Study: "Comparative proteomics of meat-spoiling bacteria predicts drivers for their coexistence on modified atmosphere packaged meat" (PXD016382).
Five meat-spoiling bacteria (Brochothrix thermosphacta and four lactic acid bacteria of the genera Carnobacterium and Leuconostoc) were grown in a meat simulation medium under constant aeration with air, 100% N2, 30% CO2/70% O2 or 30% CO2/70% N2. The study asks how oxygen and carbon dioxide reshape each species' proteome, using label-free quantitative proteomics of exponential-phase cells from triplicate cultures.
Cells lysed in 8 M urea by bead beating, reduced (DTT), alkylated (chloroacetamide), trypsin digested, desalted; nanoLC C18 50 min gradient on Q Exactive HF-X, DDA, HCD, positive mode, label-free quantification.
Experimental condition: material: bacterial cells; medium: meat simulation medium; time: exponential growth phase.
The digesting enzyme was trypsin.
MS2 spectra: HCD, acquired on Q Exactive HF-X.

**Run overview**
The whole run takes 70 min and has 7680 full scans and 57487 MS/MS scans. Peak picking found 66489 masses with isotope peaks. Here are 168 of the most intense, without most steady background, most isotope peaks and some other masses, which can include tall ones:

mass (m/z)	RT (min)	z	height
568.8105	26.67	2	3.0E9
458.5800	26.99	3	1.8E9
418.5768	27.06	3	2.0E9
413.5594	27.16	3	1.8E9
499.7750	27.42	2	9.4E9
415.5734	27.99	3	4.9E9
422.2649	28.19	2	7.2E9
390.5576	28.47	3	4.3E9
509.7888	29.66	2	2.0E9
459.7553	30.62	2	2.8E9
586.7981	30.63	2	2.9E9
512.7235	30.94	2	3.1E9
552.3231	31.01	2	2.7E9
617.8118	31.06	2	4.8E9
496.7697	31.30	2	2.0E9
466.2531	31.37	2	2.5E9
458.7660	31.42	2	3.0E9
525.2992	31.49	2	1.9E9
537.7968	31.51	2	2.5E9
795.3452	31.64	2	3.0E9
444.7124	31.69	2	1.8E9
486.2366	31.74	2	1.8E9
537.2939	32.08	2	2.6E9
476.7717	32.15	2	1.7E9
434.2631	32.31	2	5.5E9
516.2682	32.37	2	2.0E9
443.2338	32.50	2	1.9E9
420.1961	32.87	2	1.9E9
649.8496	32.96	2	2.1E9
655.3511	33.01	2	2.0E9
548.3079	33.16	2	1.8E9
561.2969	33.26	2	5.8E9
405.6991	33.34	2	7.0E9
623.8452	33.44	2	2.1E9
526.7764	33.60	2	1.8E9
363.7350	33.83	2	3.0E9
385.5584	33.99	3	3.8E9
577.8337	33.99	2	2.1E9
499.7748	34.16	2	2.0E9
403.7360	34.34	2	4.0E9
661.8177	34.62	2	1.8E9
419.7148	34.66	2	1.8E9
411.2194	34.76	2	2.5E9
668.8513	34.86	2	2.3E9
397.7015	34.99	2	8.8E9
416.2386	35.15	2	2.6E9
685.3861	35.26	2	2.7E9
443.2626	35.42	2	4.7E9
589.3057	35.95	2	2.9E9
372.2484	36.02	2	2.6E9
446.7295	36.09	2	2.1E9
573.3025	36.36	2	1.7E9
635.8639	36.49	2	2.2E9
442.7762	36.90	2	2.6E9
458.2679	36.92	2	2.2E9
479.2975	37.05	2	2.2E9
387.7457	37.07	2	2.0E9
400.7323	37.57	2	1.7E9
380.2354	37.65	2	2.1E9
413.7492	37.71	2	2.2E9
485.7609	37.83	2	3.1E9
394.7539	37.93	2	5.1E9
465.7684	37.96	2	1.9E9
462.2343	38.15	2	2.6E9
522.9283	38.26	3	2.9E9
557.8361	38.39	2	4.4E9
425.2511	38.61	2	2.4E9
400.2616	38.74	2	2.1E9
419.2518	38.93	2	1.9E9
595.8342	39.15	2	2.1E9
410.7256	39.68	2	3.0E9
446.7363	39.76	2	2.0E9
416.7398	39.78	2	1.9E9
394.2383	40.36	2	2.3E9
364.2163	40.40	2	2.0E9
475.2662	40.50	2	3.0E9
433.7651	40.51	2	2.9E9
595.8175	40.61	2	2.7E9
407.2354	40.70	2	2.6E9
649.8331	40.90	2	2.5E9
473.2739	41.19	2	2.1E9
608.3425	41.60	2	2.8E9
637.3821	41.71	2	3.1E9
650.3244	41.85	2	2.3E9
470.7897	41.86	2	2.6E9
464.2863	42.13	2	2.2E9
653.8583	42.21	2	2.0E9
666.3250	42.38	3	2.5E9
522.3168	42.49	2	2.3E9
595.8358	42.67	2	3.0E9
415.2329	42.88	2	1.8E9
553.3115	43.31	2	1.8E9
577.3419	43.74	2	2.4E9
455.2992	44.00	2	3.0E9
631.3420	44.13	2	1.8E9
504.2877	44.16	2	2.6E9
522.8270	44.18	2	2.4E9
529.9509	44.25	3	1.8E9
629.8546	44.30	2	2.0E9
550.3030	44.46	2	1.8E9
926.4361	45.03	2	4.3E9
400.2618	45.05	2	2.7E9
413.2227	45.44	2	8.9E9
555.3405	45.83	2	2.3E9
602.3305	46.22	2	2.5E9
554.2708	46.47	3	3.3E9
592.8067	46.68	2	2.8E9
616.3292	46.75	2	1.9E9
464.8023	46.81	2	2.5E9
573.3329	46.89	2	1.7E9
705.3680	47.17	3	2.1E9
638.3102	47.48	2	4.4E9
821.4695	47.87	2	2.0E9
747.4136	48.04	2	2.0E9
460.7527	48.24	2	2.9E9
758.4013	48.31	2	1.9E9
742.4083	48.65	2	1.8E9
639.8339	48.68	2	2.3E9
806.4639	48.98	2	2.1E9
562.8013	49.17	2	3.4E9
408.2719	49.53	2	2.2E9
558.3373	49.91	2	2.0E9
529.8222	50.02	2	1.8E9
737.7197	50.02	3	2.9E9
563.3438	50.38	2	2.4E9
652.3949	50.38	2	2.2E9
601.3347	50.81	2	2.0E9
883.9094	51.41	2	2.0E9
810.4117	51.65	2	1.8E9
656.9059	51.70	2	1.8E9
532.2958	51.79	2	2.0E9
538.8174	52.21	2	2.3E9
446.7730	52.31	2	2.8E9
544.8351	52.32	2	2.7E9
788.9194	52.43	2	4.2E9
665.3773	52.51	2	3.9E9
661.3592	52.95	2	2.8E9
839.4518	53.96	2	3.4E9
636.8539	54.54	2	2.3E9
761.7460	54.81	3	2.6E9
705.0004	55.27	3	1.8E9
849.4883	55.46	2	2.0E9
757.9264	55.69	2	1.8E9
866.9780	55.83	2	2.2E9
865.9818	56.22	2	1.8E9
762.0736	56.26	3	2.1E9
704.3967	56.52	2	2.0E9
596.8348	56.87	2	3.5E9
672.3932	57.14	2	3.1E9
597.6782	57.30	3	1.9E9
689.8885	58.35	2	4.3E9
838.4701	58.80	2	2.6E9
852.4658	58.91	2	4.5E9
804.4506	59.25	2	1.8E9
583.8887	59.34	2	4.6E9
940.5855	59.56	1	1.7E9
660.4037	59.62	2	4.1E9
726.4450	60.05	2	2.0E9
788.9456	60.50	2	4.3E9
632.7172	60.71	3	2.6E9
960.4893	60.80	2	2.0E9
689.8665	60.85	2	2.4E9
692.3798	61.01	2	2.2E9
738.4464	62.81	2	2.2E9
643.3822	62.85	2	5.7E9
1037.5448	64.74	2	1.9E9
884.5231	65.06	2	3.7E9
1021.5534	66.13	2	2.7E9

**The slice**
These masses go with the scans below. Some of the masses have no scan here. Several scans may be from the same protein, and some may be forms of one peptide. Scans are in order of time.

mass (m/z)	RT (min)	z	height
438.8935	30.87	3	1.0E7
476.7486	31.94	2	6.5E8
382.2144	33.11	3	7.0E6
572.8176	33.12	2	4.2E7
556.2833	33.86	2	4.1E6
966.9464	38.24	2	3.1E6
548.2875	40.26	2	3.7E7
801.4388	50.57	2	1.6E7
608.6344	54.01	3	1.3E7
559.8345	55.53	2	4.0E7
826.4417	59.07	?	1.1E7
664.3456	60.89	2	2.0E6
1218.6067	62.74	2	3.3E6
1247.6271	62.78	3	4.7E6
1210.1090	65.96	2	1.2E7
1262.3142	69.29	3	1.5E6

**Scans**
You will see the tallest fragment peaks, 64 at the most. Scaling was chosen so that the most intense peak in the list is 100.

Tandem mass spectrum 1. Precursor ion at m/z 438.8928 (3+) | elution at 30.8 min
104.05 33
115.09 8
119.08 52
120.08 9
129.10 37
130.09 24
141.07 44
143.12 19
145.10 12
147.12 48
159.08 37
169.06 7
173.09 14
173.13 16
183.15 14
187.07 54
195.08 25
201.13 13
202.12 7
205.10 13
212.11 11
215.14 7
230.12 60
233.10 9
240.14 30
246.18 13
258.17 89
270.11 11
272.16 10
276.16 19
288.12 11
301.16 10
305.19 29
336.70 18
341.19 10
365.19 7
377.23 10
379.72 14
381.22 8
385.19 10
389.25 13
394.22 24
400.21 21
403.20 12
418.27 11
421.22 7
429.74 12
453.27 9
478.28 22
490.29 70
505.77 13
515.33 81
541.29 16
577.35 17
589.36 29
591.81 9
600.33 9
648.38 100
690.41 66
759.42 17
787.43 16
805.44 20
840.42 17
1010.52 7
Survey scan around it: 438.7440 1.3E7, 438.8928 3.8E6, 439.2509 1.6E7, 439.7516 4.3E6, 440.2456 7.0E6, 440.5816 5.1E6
Fragment assignments: -
Peptide: unknown

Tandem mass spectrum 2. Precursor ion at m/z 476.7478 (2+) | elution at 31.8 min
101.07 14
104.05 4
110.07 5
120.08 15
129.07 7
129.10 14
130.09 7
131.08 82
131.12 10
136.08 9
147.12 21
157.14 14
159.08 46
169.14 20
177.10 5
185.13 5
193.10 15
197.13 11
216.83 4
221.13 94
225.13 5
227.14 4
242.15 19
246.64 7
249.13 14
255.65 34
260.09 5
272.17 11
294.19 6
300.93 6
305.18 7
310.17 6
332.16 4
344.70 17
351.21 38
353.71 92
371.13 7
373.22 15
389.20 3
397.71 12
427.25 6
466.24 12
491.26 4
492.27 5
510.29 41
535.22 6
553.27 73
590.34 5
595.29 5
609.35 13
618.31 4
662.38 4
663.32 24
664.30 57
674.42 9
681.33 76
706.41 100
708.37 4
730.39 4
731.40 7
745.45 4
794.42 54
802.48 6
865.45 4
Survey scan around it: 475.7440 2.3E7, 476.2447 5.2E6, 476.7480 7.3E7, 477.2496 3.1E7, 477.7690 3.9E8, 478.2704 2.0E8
Fragment assignments: -
Peptide: unidentified

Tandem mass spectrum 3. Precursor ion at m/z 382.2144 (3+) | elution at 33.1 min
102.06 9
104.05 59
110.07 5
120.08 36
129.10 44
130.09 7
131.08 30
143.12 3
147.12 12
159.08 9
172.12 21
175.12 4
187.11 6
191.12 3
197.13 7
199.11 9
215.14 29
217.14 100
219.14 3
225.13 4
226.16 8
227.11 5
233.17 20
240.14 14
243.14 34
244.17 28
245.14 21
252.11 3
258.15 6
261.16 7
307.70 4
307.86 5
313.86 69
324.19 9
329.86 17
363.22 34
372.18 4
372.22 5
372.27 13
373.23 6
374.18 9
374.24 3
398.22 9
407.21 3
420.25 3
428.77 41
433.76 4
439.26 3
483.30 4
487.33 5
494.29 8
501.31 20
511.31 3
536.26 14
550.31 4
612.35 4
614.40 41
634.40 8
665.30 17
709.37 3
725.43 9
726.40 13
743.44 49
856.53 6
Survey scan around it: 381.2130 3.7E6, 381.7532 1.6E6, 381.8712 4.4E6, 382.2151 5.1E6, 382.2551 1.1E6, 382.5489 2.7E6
Fragment assignments: 147.12 (y1 +K), 261.16 (y2 +N), 131.08 (y2 2+), 398.22 (y3 +H), 511.31 (y4 +I), 612.35 (y5 +T), 726.40 (y6 +N), 420.25 (y7 2+ +I), 159.08 (b2 +SA), 129.10 (y1-H2O), 130.09 (y1-NH3), 709.37 (y6-NH3), 110.07 (immonium H), 120.08 (immonium F)
Peptide: SAFINTIHNK
Match confidence: 0.90
From: tRNA N6-adenosine threonylcarbamoyltransferase (tsaD, A0A1D2LWQ3)

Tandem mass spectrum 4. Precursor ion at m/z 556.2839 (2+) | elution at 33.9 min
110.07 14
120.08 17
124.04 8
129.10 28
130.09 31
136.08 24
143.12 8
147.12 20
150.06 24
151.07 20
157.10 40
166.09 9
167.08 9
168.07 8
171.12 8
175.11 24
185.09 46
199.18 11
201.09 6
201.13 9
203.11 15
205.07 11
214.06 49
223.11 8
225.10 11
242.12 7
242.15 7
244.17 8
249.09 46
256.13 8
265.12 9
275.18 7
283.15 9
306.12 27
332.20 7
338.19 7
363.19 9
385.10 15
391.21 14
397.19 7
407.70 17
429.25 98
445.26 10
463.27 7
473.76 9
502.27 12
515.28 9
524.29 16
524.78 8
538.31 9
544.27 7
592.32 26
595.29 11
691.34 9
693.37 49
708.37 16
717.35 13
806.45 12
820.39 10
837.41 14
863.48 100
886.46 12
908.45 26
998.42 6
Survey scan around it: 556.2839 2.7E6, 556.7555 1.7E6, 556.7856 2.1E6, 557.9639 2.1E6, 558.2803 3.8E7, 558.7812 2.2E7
Fragment assignments: 147.12 (y1 +K), 275.18 (y3 +GA), 332.20 (y4 +G), 429.25 (y5 +P), 592.32 (y6 +Y), 693.37 (y7 +T), 806.45 (y8 +L), 863.48 (y9 +G), 249.09 (b2 +TM(ox)), 306.12 (b3 +G), 129.10 (y1-H2O), 130.09 (y1-NH3), 201.13 (y2-NH3), 185.09 (b2-CH4SO), 242.12 (b3-CH4SO), 524.29 (parent-CH4SO 2+), 283.15 (int. PGGA), 136.08 (immonium Y)
Peptide: TM(ox)GLTYPGGAK
Match confidence: 0.99
From: tRNA N6-adenosine threonylcarbamoyltransferase (tsaD, A0A1D2LWQ3)
Likely interfering peptide: TTAELTMSEK/2 at m/z 555.78, with 203.11 (b2), 363.19 (y3), 595.29 (y5), 708.37 (y6), 837.41 (y7), 908.45 (y8)

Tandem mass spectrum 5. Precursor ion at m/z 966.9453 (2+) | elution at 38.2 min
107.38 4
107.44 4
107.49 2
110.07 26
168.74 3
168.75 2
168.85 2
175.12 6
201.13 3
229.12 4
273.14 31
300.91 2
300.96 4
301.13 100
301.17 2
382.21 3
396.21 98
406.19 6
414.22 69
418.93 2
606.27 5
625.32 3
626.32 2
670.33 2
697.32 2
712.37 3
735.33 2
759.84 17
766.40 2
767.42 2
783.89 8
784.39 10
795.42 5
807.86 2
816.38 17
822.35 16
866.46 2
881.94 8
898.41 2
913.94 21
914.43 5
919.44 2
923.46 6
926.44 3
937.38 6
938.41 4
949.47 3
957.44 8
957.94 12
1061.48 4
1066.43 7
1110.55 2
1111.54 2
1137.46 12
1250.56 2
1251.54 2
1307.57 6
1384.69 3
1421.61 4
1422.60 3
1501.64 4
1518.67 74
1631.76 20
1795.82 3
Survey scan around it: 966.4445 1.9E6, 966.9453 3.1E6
Fragment assignments: 175.12 (y1 +R), 406.19 (y3 +C(cam)A), 606.27 (y5 +AE), 735.33 (y6 +E), 822.35 (y7 +S), 937.38 (y8 +D), 1066.43 (y9 +E), 1137.46 (y10 +A), 1250.56 (y11 +L), 1307.57 (y12 +G), 1421.61 (y13 +N), 1518.67 (y14 +P), 759.84 (y14 2+), 1631.76 (y15 +L), 816.38 (y15 2+), 301.13 (b2 +HY), 414.22 (b3 +L), 625.32 (b5 +PN), 795.42 (b7 +GL), 866.46 (b8 +A), 1110.55 (b10 +ED), 1501.64 (y14-NH3), 807.86 (y15-NH3 2+), 396.21 (b3-H2O), 273.14 (a2), 957.44 (parent-H2O 2+), 957.94 (parent-NH3 2+), 382.21 (int. LPNG), 110.07 (immonium H), 1111.54 (b10 iso1)
Peptide: HYLPNGLAEDSEAEC(cam)AR picked at isotope +1
Match confidence: 0.99
From: Glucosamine-6-phosphate deaminase (nagB, A0A1D2KWV1)

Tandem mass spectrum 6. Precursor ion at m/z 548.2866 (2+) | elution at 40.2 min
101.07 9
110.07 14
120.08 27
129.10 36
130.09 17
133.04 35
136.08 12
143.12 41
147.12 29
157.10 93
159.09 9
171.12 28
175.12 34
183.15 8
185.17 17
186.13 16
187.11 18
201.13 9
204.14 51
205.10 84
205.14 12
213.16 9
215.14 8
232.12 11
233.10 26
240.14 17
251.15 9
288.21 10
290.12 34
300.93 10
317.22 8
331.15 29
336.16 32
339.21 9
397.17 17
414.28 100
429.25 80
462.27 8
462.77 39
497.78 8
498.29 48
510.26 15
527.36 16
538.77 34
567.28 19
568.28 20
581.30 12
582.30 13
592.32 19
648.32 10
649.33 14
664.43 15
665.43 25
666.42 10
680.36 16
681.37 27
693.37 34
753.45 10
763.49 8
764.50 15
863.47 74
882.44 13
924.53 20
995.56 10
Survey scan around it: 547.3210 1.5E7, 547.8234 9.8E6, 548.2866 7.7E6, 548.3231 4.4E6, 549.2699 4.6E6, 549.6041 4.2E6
Against scan 4, the neutral mass is about 15.99 Da lighter. Recurring here: that scan's y1, y5, y6, y7 and y9. Shifted by that mass: scan 4's b2 to 233.10, b3 to 290.12.
Fragment assignments: 147.12 (y1 +K), 429.25 (y5), 592.32 (y6 +Y), 693.37 (y7 +T), 863.47 (y9 +GL), 233.10 (b2 +TM), 290.12 (b3 +G), 129.10 (y1-H2O), 130.09 (y1-NH3), 201.13 (y2-NH3), 205.10 (a2), 136.08 (immonium Y)
Peptide: TMGLTYPGGAK
Match confidence: 0.98
From: tRNA N6-adenosine threonylcarbamoyltransferase (tsaD, A0A1D2LWQ3)
Likely interfering peptide: VAC(cam)VHIPLGK/2 at m/z 547.32, with 171.12 (b2), 204.14 (y2), 317.22 (y3), 331.15 (b3), 414.28 (y4), 527.36 (y5), 567.28 (b5), 664.43 (y6), 680.36 (b6), 763.49 (y7)

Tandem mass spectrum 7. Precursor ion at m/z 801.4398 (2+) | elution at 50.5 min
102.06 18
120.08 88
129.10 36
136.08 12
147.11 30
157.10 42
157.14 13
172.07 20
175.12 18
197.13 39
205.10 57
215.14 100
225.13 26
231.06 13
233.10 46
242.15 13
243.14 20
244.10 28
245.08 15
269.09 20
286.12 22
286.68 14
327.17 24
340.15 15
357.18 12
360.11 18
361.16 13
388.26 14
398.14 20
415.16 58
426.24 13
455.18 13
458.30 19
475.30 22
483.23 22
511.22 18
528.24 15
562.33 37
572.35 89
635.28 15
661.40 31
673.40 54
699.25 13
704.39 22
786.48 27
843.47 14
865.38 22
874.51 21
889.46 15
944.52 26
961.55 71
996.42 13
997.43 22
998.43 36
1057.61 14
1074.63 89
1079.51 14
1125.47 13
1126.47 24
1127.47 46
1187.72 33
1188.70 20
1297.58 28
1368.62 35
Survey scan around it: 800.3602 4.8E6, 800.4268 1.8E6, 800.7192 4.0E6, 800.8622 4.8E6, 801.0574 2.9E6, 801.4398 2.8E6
Fragment assignments: 147.11 (y1 +K), 388.26 (y3 +QI), 475.30 (y4 +S), 562.33 (y5 +S), 661.40 (y6 +V), 874.51 (y8 +NV), 961.55 (y9 +S), 1074.63 (y10 +L), 1187.72 (y11 +I), 172.07 (b2 +NG), 286.12 (b3 +N), 415.16 (b4 +E), 129.10 (y1-H2O), 944.52 (y9-NH3), 1057.61 (y10-NH3), 269.09 (b3-NH3), 398.14 (b4-NH3), 511.22 (b5-NH3), 357.18 (int. NEI), 102.06 (immonium E)
Peptide: NGNEILSNVVSSQIK
Match confidence: 0.99
From: tRNA N6-adenosine threonylcarbamoyltransferase (tsaD, A0A1D2LWQ3)
Likely interfering peptide: TMAGLEMTEEMAER/2 at m/z 799.86, with 175.12 (y1), 233.10 (b2), 361.16 (b4), 865.38 (y7), 996.42 (y8), 1125.47 (y9)

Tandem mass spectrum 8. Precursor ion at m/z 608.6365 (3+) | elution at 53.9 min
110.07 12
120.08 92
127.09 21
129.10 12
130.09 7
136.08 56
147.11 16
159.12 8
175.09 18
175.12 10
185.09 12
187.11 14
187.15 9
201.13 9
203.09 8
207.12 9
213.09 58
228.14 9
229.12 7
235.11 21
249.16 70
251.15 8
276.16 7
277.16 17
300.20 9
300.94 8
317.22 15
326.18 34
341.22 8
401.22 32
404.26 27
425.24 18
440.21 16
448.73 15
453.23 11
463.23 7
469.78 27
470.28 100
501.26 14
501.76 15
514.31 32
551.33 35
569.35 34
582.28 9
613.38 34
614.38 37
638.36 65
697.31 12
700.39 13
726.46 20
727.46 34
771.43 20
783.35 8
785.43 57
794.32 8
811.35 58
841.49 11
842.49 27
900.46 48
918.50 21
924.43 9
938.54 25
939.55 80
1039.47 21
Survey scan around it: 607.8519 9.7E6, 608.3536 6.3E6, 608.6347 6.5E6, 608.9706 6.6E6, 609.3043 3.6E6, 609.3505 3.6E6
Fragment assignments: 147.11 (y1 +K), 317.22 (y3 +GL), 159.12 (y3 2+), 404.26 (y4 +S), 551.33 (y5 +F), 638.36 (y6 +S), 785.43 (y7 +F), 900.46 (y8 +D), 203.09 (b2 +AM), 453.23 (b4 +LH), 582.28 (b5 +E), 697.31 (b6 +D), 811.35 (b7 +N), 924.43 (b8 +L), 1039.47 (b9 +D), 129.10 (y1-H2O), 130.09 (y1-NH3), 300.20 (y3-NH3), 794.32 (b7-NH3), 175.09 (a2), 783.35 (a7), 463.23 (int. LDFS), 110.07 (immonium H), 120.08 (immonium F)
Peptide: AMLHEDNLDFSFSGLK
Match confidence: 0.99
From: tRNA N6-adenosine threonylcarbamoyltransferase (tsaD, A0A1D2LWQ3)

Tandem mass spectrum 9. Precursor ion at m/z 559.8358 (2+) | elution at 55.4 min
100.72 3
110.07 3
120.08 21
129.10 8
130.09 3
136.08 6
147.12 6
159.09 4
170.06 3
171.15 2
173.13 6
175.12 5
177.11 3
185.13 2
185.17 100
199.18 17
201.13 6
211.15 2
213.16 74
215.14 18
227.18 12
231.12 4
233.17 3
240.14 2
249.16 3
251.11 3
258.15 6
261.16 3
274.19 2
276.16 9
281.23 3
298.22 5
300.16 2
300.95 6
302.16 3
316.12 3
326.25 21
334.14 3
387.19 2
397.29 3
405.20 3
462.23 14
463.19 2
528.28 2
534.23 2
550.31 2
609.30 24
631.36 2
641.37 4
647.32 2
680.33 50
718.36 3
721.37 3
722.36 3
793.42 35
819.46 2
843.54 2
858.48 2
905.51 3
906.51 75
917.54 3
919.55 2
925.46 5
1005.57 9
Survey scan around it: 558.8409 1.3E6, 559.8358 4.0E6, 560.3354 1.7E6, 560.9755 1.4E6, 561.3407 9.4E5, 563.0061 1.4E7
Fragment assignments: 147.12 (y1 +K), 276.16 (y2 +E), 462.23 (y4 +GE), 609.30 (y5 +F), 680.33 (y6 +A), 793.42 (y7 +L), 906.51 (y8 +L), 1005.57 (y9 +V), 213.16 (b2 +IV), 326.25 (b3 +L), 129.10 (y1-H2O), 130.09 (y1-NH3), 258.15 (y2-H2O), 387.19 (y3-H2O), 185.17 (a2), 185.13 (int. LA), 199.18 (int. LL-CO), 227.18 (int. LL), 298.22 (int. LLA), 316.12 (int. GEE), 334.14 (int. FGE), 397.29 (int. VLLA), 463.19 (int. FGEE), 120.08 (immonium F)
Peptide: IVLLAFGEEK
Match confidence: 0.99
From: Glucosamine-6-phosphate deaminase (nagB, A0A1D2KWV1)

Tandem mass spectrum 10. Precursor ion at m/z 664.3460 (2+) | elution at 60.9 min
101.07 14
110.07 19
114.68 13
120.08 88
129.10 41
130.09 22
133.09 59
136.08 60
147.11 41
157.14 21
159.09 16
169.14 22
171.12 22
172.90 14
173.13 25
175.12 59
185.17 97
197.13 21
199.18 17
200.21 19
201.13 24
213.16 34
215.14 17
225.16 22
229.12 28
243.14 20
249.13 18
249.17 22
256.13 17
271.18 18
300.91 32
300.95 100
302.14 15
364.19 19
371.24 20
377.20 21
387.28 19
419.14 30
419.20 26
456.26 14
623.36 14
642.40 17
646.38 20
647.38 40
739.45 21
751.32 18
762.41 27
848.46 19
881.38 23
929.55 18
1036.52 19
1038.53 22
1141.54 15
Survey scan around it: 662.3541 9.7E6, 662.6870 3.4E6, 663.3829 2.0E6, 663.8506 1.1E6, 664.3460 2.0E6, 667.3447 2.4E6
Fragment assignments: -
Peptide: not identified

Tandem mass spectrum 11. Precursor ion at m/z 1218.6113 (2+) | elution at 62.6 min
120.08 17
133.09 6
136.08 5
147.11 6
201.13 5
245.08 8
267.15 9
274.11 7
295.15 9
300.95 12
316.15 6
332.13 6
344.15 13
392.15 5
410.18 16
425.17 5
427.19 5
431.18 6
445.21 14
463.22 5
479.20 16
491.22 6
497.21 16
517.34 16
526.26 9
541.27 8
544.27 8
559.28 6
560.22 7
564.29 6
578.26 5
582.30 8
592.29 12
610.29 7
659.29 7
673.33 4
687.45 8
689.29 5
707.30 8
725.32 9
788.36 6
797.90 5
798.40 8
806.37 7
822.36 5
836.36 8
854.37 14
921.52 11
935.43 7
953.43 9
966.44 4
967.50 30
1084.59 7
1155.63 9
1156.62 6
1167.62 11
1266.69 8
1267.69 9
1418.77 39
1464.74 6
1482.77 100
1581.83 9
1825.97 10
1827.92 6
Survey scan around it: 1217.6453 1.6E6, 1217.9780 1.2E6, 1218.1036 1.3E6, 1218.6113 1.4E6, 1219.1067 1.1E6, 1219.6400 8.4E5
Fragment assignments: 147.11 (y1 +K), 517.34 (y5), 687.45 (y7 +GI), 921.52 (y9 +SM(ox)), 1084.59 (y10 +Y), 1155.63 (y11 +A), 1482.77 (y14 +PTE), 1581.83 (y15 +V), 295.15 (b2 +FF), 410.18 (b3 +D), 497.21 (b4 +S), 610.29 (b5 +I), 725.32 (b6 +D), 854.37 (b7 +E), 953.43 (b8 +V), 1418.77 (y14-CH4SO), 1464.74 (y14-H2O), 479.20 (b4-H2O), 592.29 (b5-H2O), 707.30 (b6-H2O), 836.36 (b7-H2O), 935.43 (b8-H2O), 267.15 (a2), 582.30 (a5), 201.13 (int. SI), 245.08 (int. DE), 316.15 (int. DSI), 344.15 (int. DEV), 431.18 (int. DSID), 463.22 (int. FDSI), 120.08 (immonium F), 136.08 (immonium Y)
Peptide: FFDSIDEVPTEAYSM(ox)GIGSILK picked at isotope +1
Match confidence: 0.99
From: Glucosamine-6-phosphate deaminase (nagB, A0A1D2KWV1)

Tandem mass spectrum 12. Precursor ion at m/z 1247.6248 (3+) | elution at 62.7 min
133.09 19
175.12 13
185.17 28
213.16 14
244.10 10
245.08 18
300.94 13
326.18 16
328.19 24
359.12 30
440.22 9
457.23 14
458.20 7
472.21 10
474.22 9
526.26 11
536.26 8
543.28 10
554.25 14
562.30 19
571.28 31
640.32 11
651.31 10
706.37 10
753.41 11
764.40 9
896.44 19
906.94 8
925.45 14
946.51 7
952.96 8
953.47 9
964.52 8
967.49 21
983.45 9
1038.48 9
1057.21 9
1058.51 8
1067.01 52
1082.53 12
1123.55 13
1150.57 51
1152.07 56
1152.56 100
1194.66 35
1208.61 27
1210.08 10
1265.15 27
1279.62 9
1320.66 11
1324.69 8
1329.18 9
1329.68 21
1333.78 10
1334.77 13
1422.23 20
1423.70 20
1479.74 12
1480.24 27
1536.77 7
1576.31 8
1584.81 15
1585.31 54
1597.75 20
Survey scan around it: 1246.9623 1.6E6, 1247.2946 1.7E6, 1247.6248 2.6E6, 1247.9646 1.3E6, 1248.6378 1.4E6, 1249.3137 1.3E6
Fragment assignments: 175.12 (y1 +R), 562.30 (y5), 925.45 (y8 +SFE), 1150.57 (y11 +PGA), 1279.62 (y12 +E), 1597.75 (y15 +GFN), 952.96 (y18 2+ +GHI), 1067.01 (y21 2+ +GGN), 1123.55 (y22 2+ +I), 1152.07 (y23 2+ +G), 1208.61 (y24 2+ +L), 1265.15 (y25 2+ +L), 1329.18 (y26 2+ +Q), 1422.23 (y27 2+ +W), 1479.74 (y28 2+ +D), 1584.81 (y30 2+ +PL), 213.16 (b2 +VL), 328.19 (b3 +D), 457.23 (b4 +E), 571.28 (b5 +N), 896.44 (b8 +PLD), 1082.53 (b9 +W), 1320.66 (y26-NH3 2+), 554.25 (b5-NH3), 651.31 (b6-NH3), 764.40 (b7-NH3), 185.17 (a2), 244.10 (int. EN), 245.08 (int. DE), 326.18 (int. PLD), 359.12 (int. DEN), 440.22 (int. NPLD), 640.32 (int. PLDWQ), 1152.56 (y23 2+ iso1), 1329.68 (y26 2+ iso1), 1480.24 (y28 2+ iso1), 1585.31 (y30 2+ iso1)
Peptide: VLDENPLDWQLLGIGGNGHIGFNEPGASFEGTTQR picked at isotope +2
Match confidence: 0.80
Alternatives: VLDENPLDWQ(deam)LLGIGGNGHIGFNEPGASFEGTTQR picked at isotope +1 [0.15]
Either deamidation, or the instrument picked a heavier isotope.
From: Glucosamine-6-phosphate deaminase (nagB, A0A1D2KWV1)

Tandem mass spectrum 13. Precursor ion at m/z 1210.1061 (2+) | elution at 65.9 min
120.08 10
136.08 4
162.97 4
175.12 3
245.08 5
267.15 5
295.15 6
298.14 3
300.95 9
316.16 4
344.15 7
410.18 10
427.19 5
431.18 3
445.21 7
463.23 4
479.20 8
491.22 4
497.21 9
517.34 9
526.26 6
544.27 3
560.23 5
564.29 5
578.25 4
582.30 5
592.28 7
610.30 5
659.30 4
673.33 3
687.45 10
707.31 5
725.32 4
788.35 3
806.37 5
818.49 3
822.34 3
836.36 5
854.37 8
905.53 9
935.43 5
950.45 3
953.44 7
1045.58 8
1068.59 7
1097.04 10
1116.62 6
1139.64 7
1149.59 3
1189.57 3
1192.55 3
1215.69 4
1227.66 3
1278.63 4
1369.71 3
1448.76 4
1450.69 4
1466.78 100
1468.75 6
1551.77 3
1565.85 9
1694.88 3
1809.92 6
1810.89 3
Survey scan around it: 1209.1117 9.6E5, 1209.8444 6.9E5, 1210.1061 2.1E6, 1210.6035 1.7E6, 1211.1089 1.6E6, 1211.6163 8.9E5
Fragment assignments: 517.34 (y5), 687.45 (y7 +GI), 818.49 (y8 +M), 905.53 (y9 +S), 1068.59 (y10 +Y), 1139.64 (y11 +A), 1369.71 (y13 +TE), 1466.78 (y14 +P), 1565.85 (y15 +V), 1694.88 (y16 +E), 1809.92 (y17 +D), 295.15 (b2 +FF), 410.18 (b3 +D), 497.21 (b4 +S), 610.30 (b5 +I), 725.32 (b6 +D), 854.37 (b7 +E), 953.44 (b8 +V), 1448.76 (y14-H2O), 479.20 (b4-H2O), 592.28 (b5-H2O), 707.31 (b6-H2O), 836.36 (b7-H2O), 935.43 (b8-H2O), 267.15 (a2), 582.30 (a5), 245.08 (int. DE), 298.14 (int. DSI-H2O), 316.16 (int. DSI), 344.15 (int. DEV), 431.18 (int. DSID), 463.23 (int. FDSI), 120.08 (immonium F), 136.08 (immonium Y)
Peptide: FFDSIDEVPTEAYSMGIGSILK
Match confidence: 0.99
From: Glucosamine-6-phosphate deaminase (nagB, A0A1D2KWV1)

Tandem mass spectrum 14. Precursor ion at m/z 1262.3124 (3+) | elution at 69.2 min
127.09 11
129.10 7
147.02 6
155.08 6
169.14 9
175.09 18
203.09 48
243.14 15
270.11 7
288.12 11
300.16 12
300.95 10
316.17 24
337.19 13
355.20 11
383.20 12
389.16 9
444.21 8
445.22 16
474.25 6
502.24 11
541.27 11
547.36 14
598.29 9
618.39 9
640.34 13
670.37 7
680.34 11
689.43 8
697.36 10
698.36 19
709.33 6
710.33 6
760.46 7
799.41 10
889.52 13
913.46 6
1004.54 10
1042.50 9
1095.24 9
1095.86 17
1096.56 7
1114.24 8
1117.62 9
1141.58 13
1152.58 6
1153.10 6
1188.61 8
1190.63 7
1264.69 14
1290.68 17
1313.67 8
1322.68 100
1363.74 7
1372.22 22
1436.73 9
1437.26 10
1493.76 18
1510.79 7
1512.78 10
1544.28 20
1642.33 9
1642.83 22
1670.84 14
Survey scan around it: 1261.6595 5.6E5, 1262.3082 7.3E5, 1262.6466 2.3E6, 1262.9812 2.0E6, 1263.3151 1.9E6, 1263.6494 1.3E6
Fragment assignments: 547.36 (y5), 618.39 (y6 +A), 689.43 (y7 +A), 760.46 (y8 +A), 889.52 (y9 +E), 1004.54 (y10 +D), 1117.62 (y11 +L), 1264.69 (y12 +F), 1363.74 (y13 +V), 1510.79 (y14 +M(ox)), 1152.58 (y21 2+), 1322.68 (y25 2+), 1372.22 (y26 2+ +V), 1436.73 (y27 2+ +E), 1493.76 (y28 2+ +N), 1544.28 (y29 2+ +T), 1642.33 (y31 2+ +PV), 1670.84 (y32 2+ +G), 203.09 (b2 +AM), 316.17 (b3 +I), 445.22 (b4 +E), 502.24 (b5 +G), 698.36 (b7 +PV), 799.41 (b8 +T), 913.46 (b9 +N), 1042.50 (b10 +E), 1141.58 (b11 +V), 129.10 (y1-H2O), 1290.68 (y25-CH4SO 2+), 1313.67 (y25-H2O 2+), 680.34 (b7-H2O), 175.09 (a2), 474.25 (a5), 670.37 (a7), 127.09 (int. GP-CO), 155.08 (int. GP), 243.14 (int. IE), 300.16 (int. IEG), 355.20 (int. GPVT), 383.20 (int. EGPV), 444.21 (int. VTNE), 541.27 (int. PVTNE), 1642.83 (y31 2+ iso1)
Peptide: AMIEGPVTNEVPATALQSHDNVM(ox)VFLDEAAASLLSK
Match confidence: 0.99
From: Glucosamine-6-phosphate deaminase (nagB, A0A1D2KWV1)

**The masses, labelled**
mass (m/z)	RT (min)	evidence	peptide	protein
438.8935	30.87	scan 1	not assigned	-
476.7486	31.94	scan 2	not assigned	-
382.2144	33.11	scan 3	SAFINTIHNK	tsaD
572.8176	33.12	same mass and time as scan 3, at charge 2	SAFINTIHNK	tsaD
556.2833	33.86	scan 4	TM(ox)GLTYPGGAK	tsaD
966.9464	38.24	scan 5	HYLPNGLAEDSEAEC(cam)AR picked at isotope +1	nagB
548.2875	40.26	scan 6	TMGLTYPGGAK	tsaD
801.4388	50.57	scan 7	NGNEILSNVVSSQIK	tsaD
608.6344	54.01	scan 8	AMLHEDNLDFSFSGLK	tsaD
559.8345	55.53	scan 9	IVLLAFGEEK	nagB
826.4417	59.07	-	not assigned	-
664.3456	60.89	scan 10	not assigned	-
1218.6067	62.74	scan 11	FFDSIDEVPTEAYSM(ox)GIGSILK picked at isotope +1	nagB
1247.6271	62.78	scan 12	VLDENPLDWQLLGIGGNGHIGFNEPGASFEGTTQR picked at isotope +2 (uncertain)	nagB
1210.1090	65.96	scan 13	FFDSIDEVPTEAYSMGIGSILK	nagB
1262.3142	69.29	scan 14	AMIEGPVTNEVPATALQSHDNVM(ox)VFLDEAAASLLSK	nagB

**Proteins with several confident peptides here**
- Scans 3, 4, 6, 7 and 8: 4 peptides of tRNA N6-adenosine threonylcarbamoyltransferase (tsaD, A0A1D2LWQ3). These scans cover residues 24-38, 175-185 and 202-227 of its 340 residues.
- Scans 5, 9, 11, 12, 13 and 14: 5 peptides of Glucosamine-6-phosphate deaminase (nagB, A0A1D2KWV1). These scans cover residues 93-109, 113-147, 161-182, 186-195 and 201-236 of its 236 residues.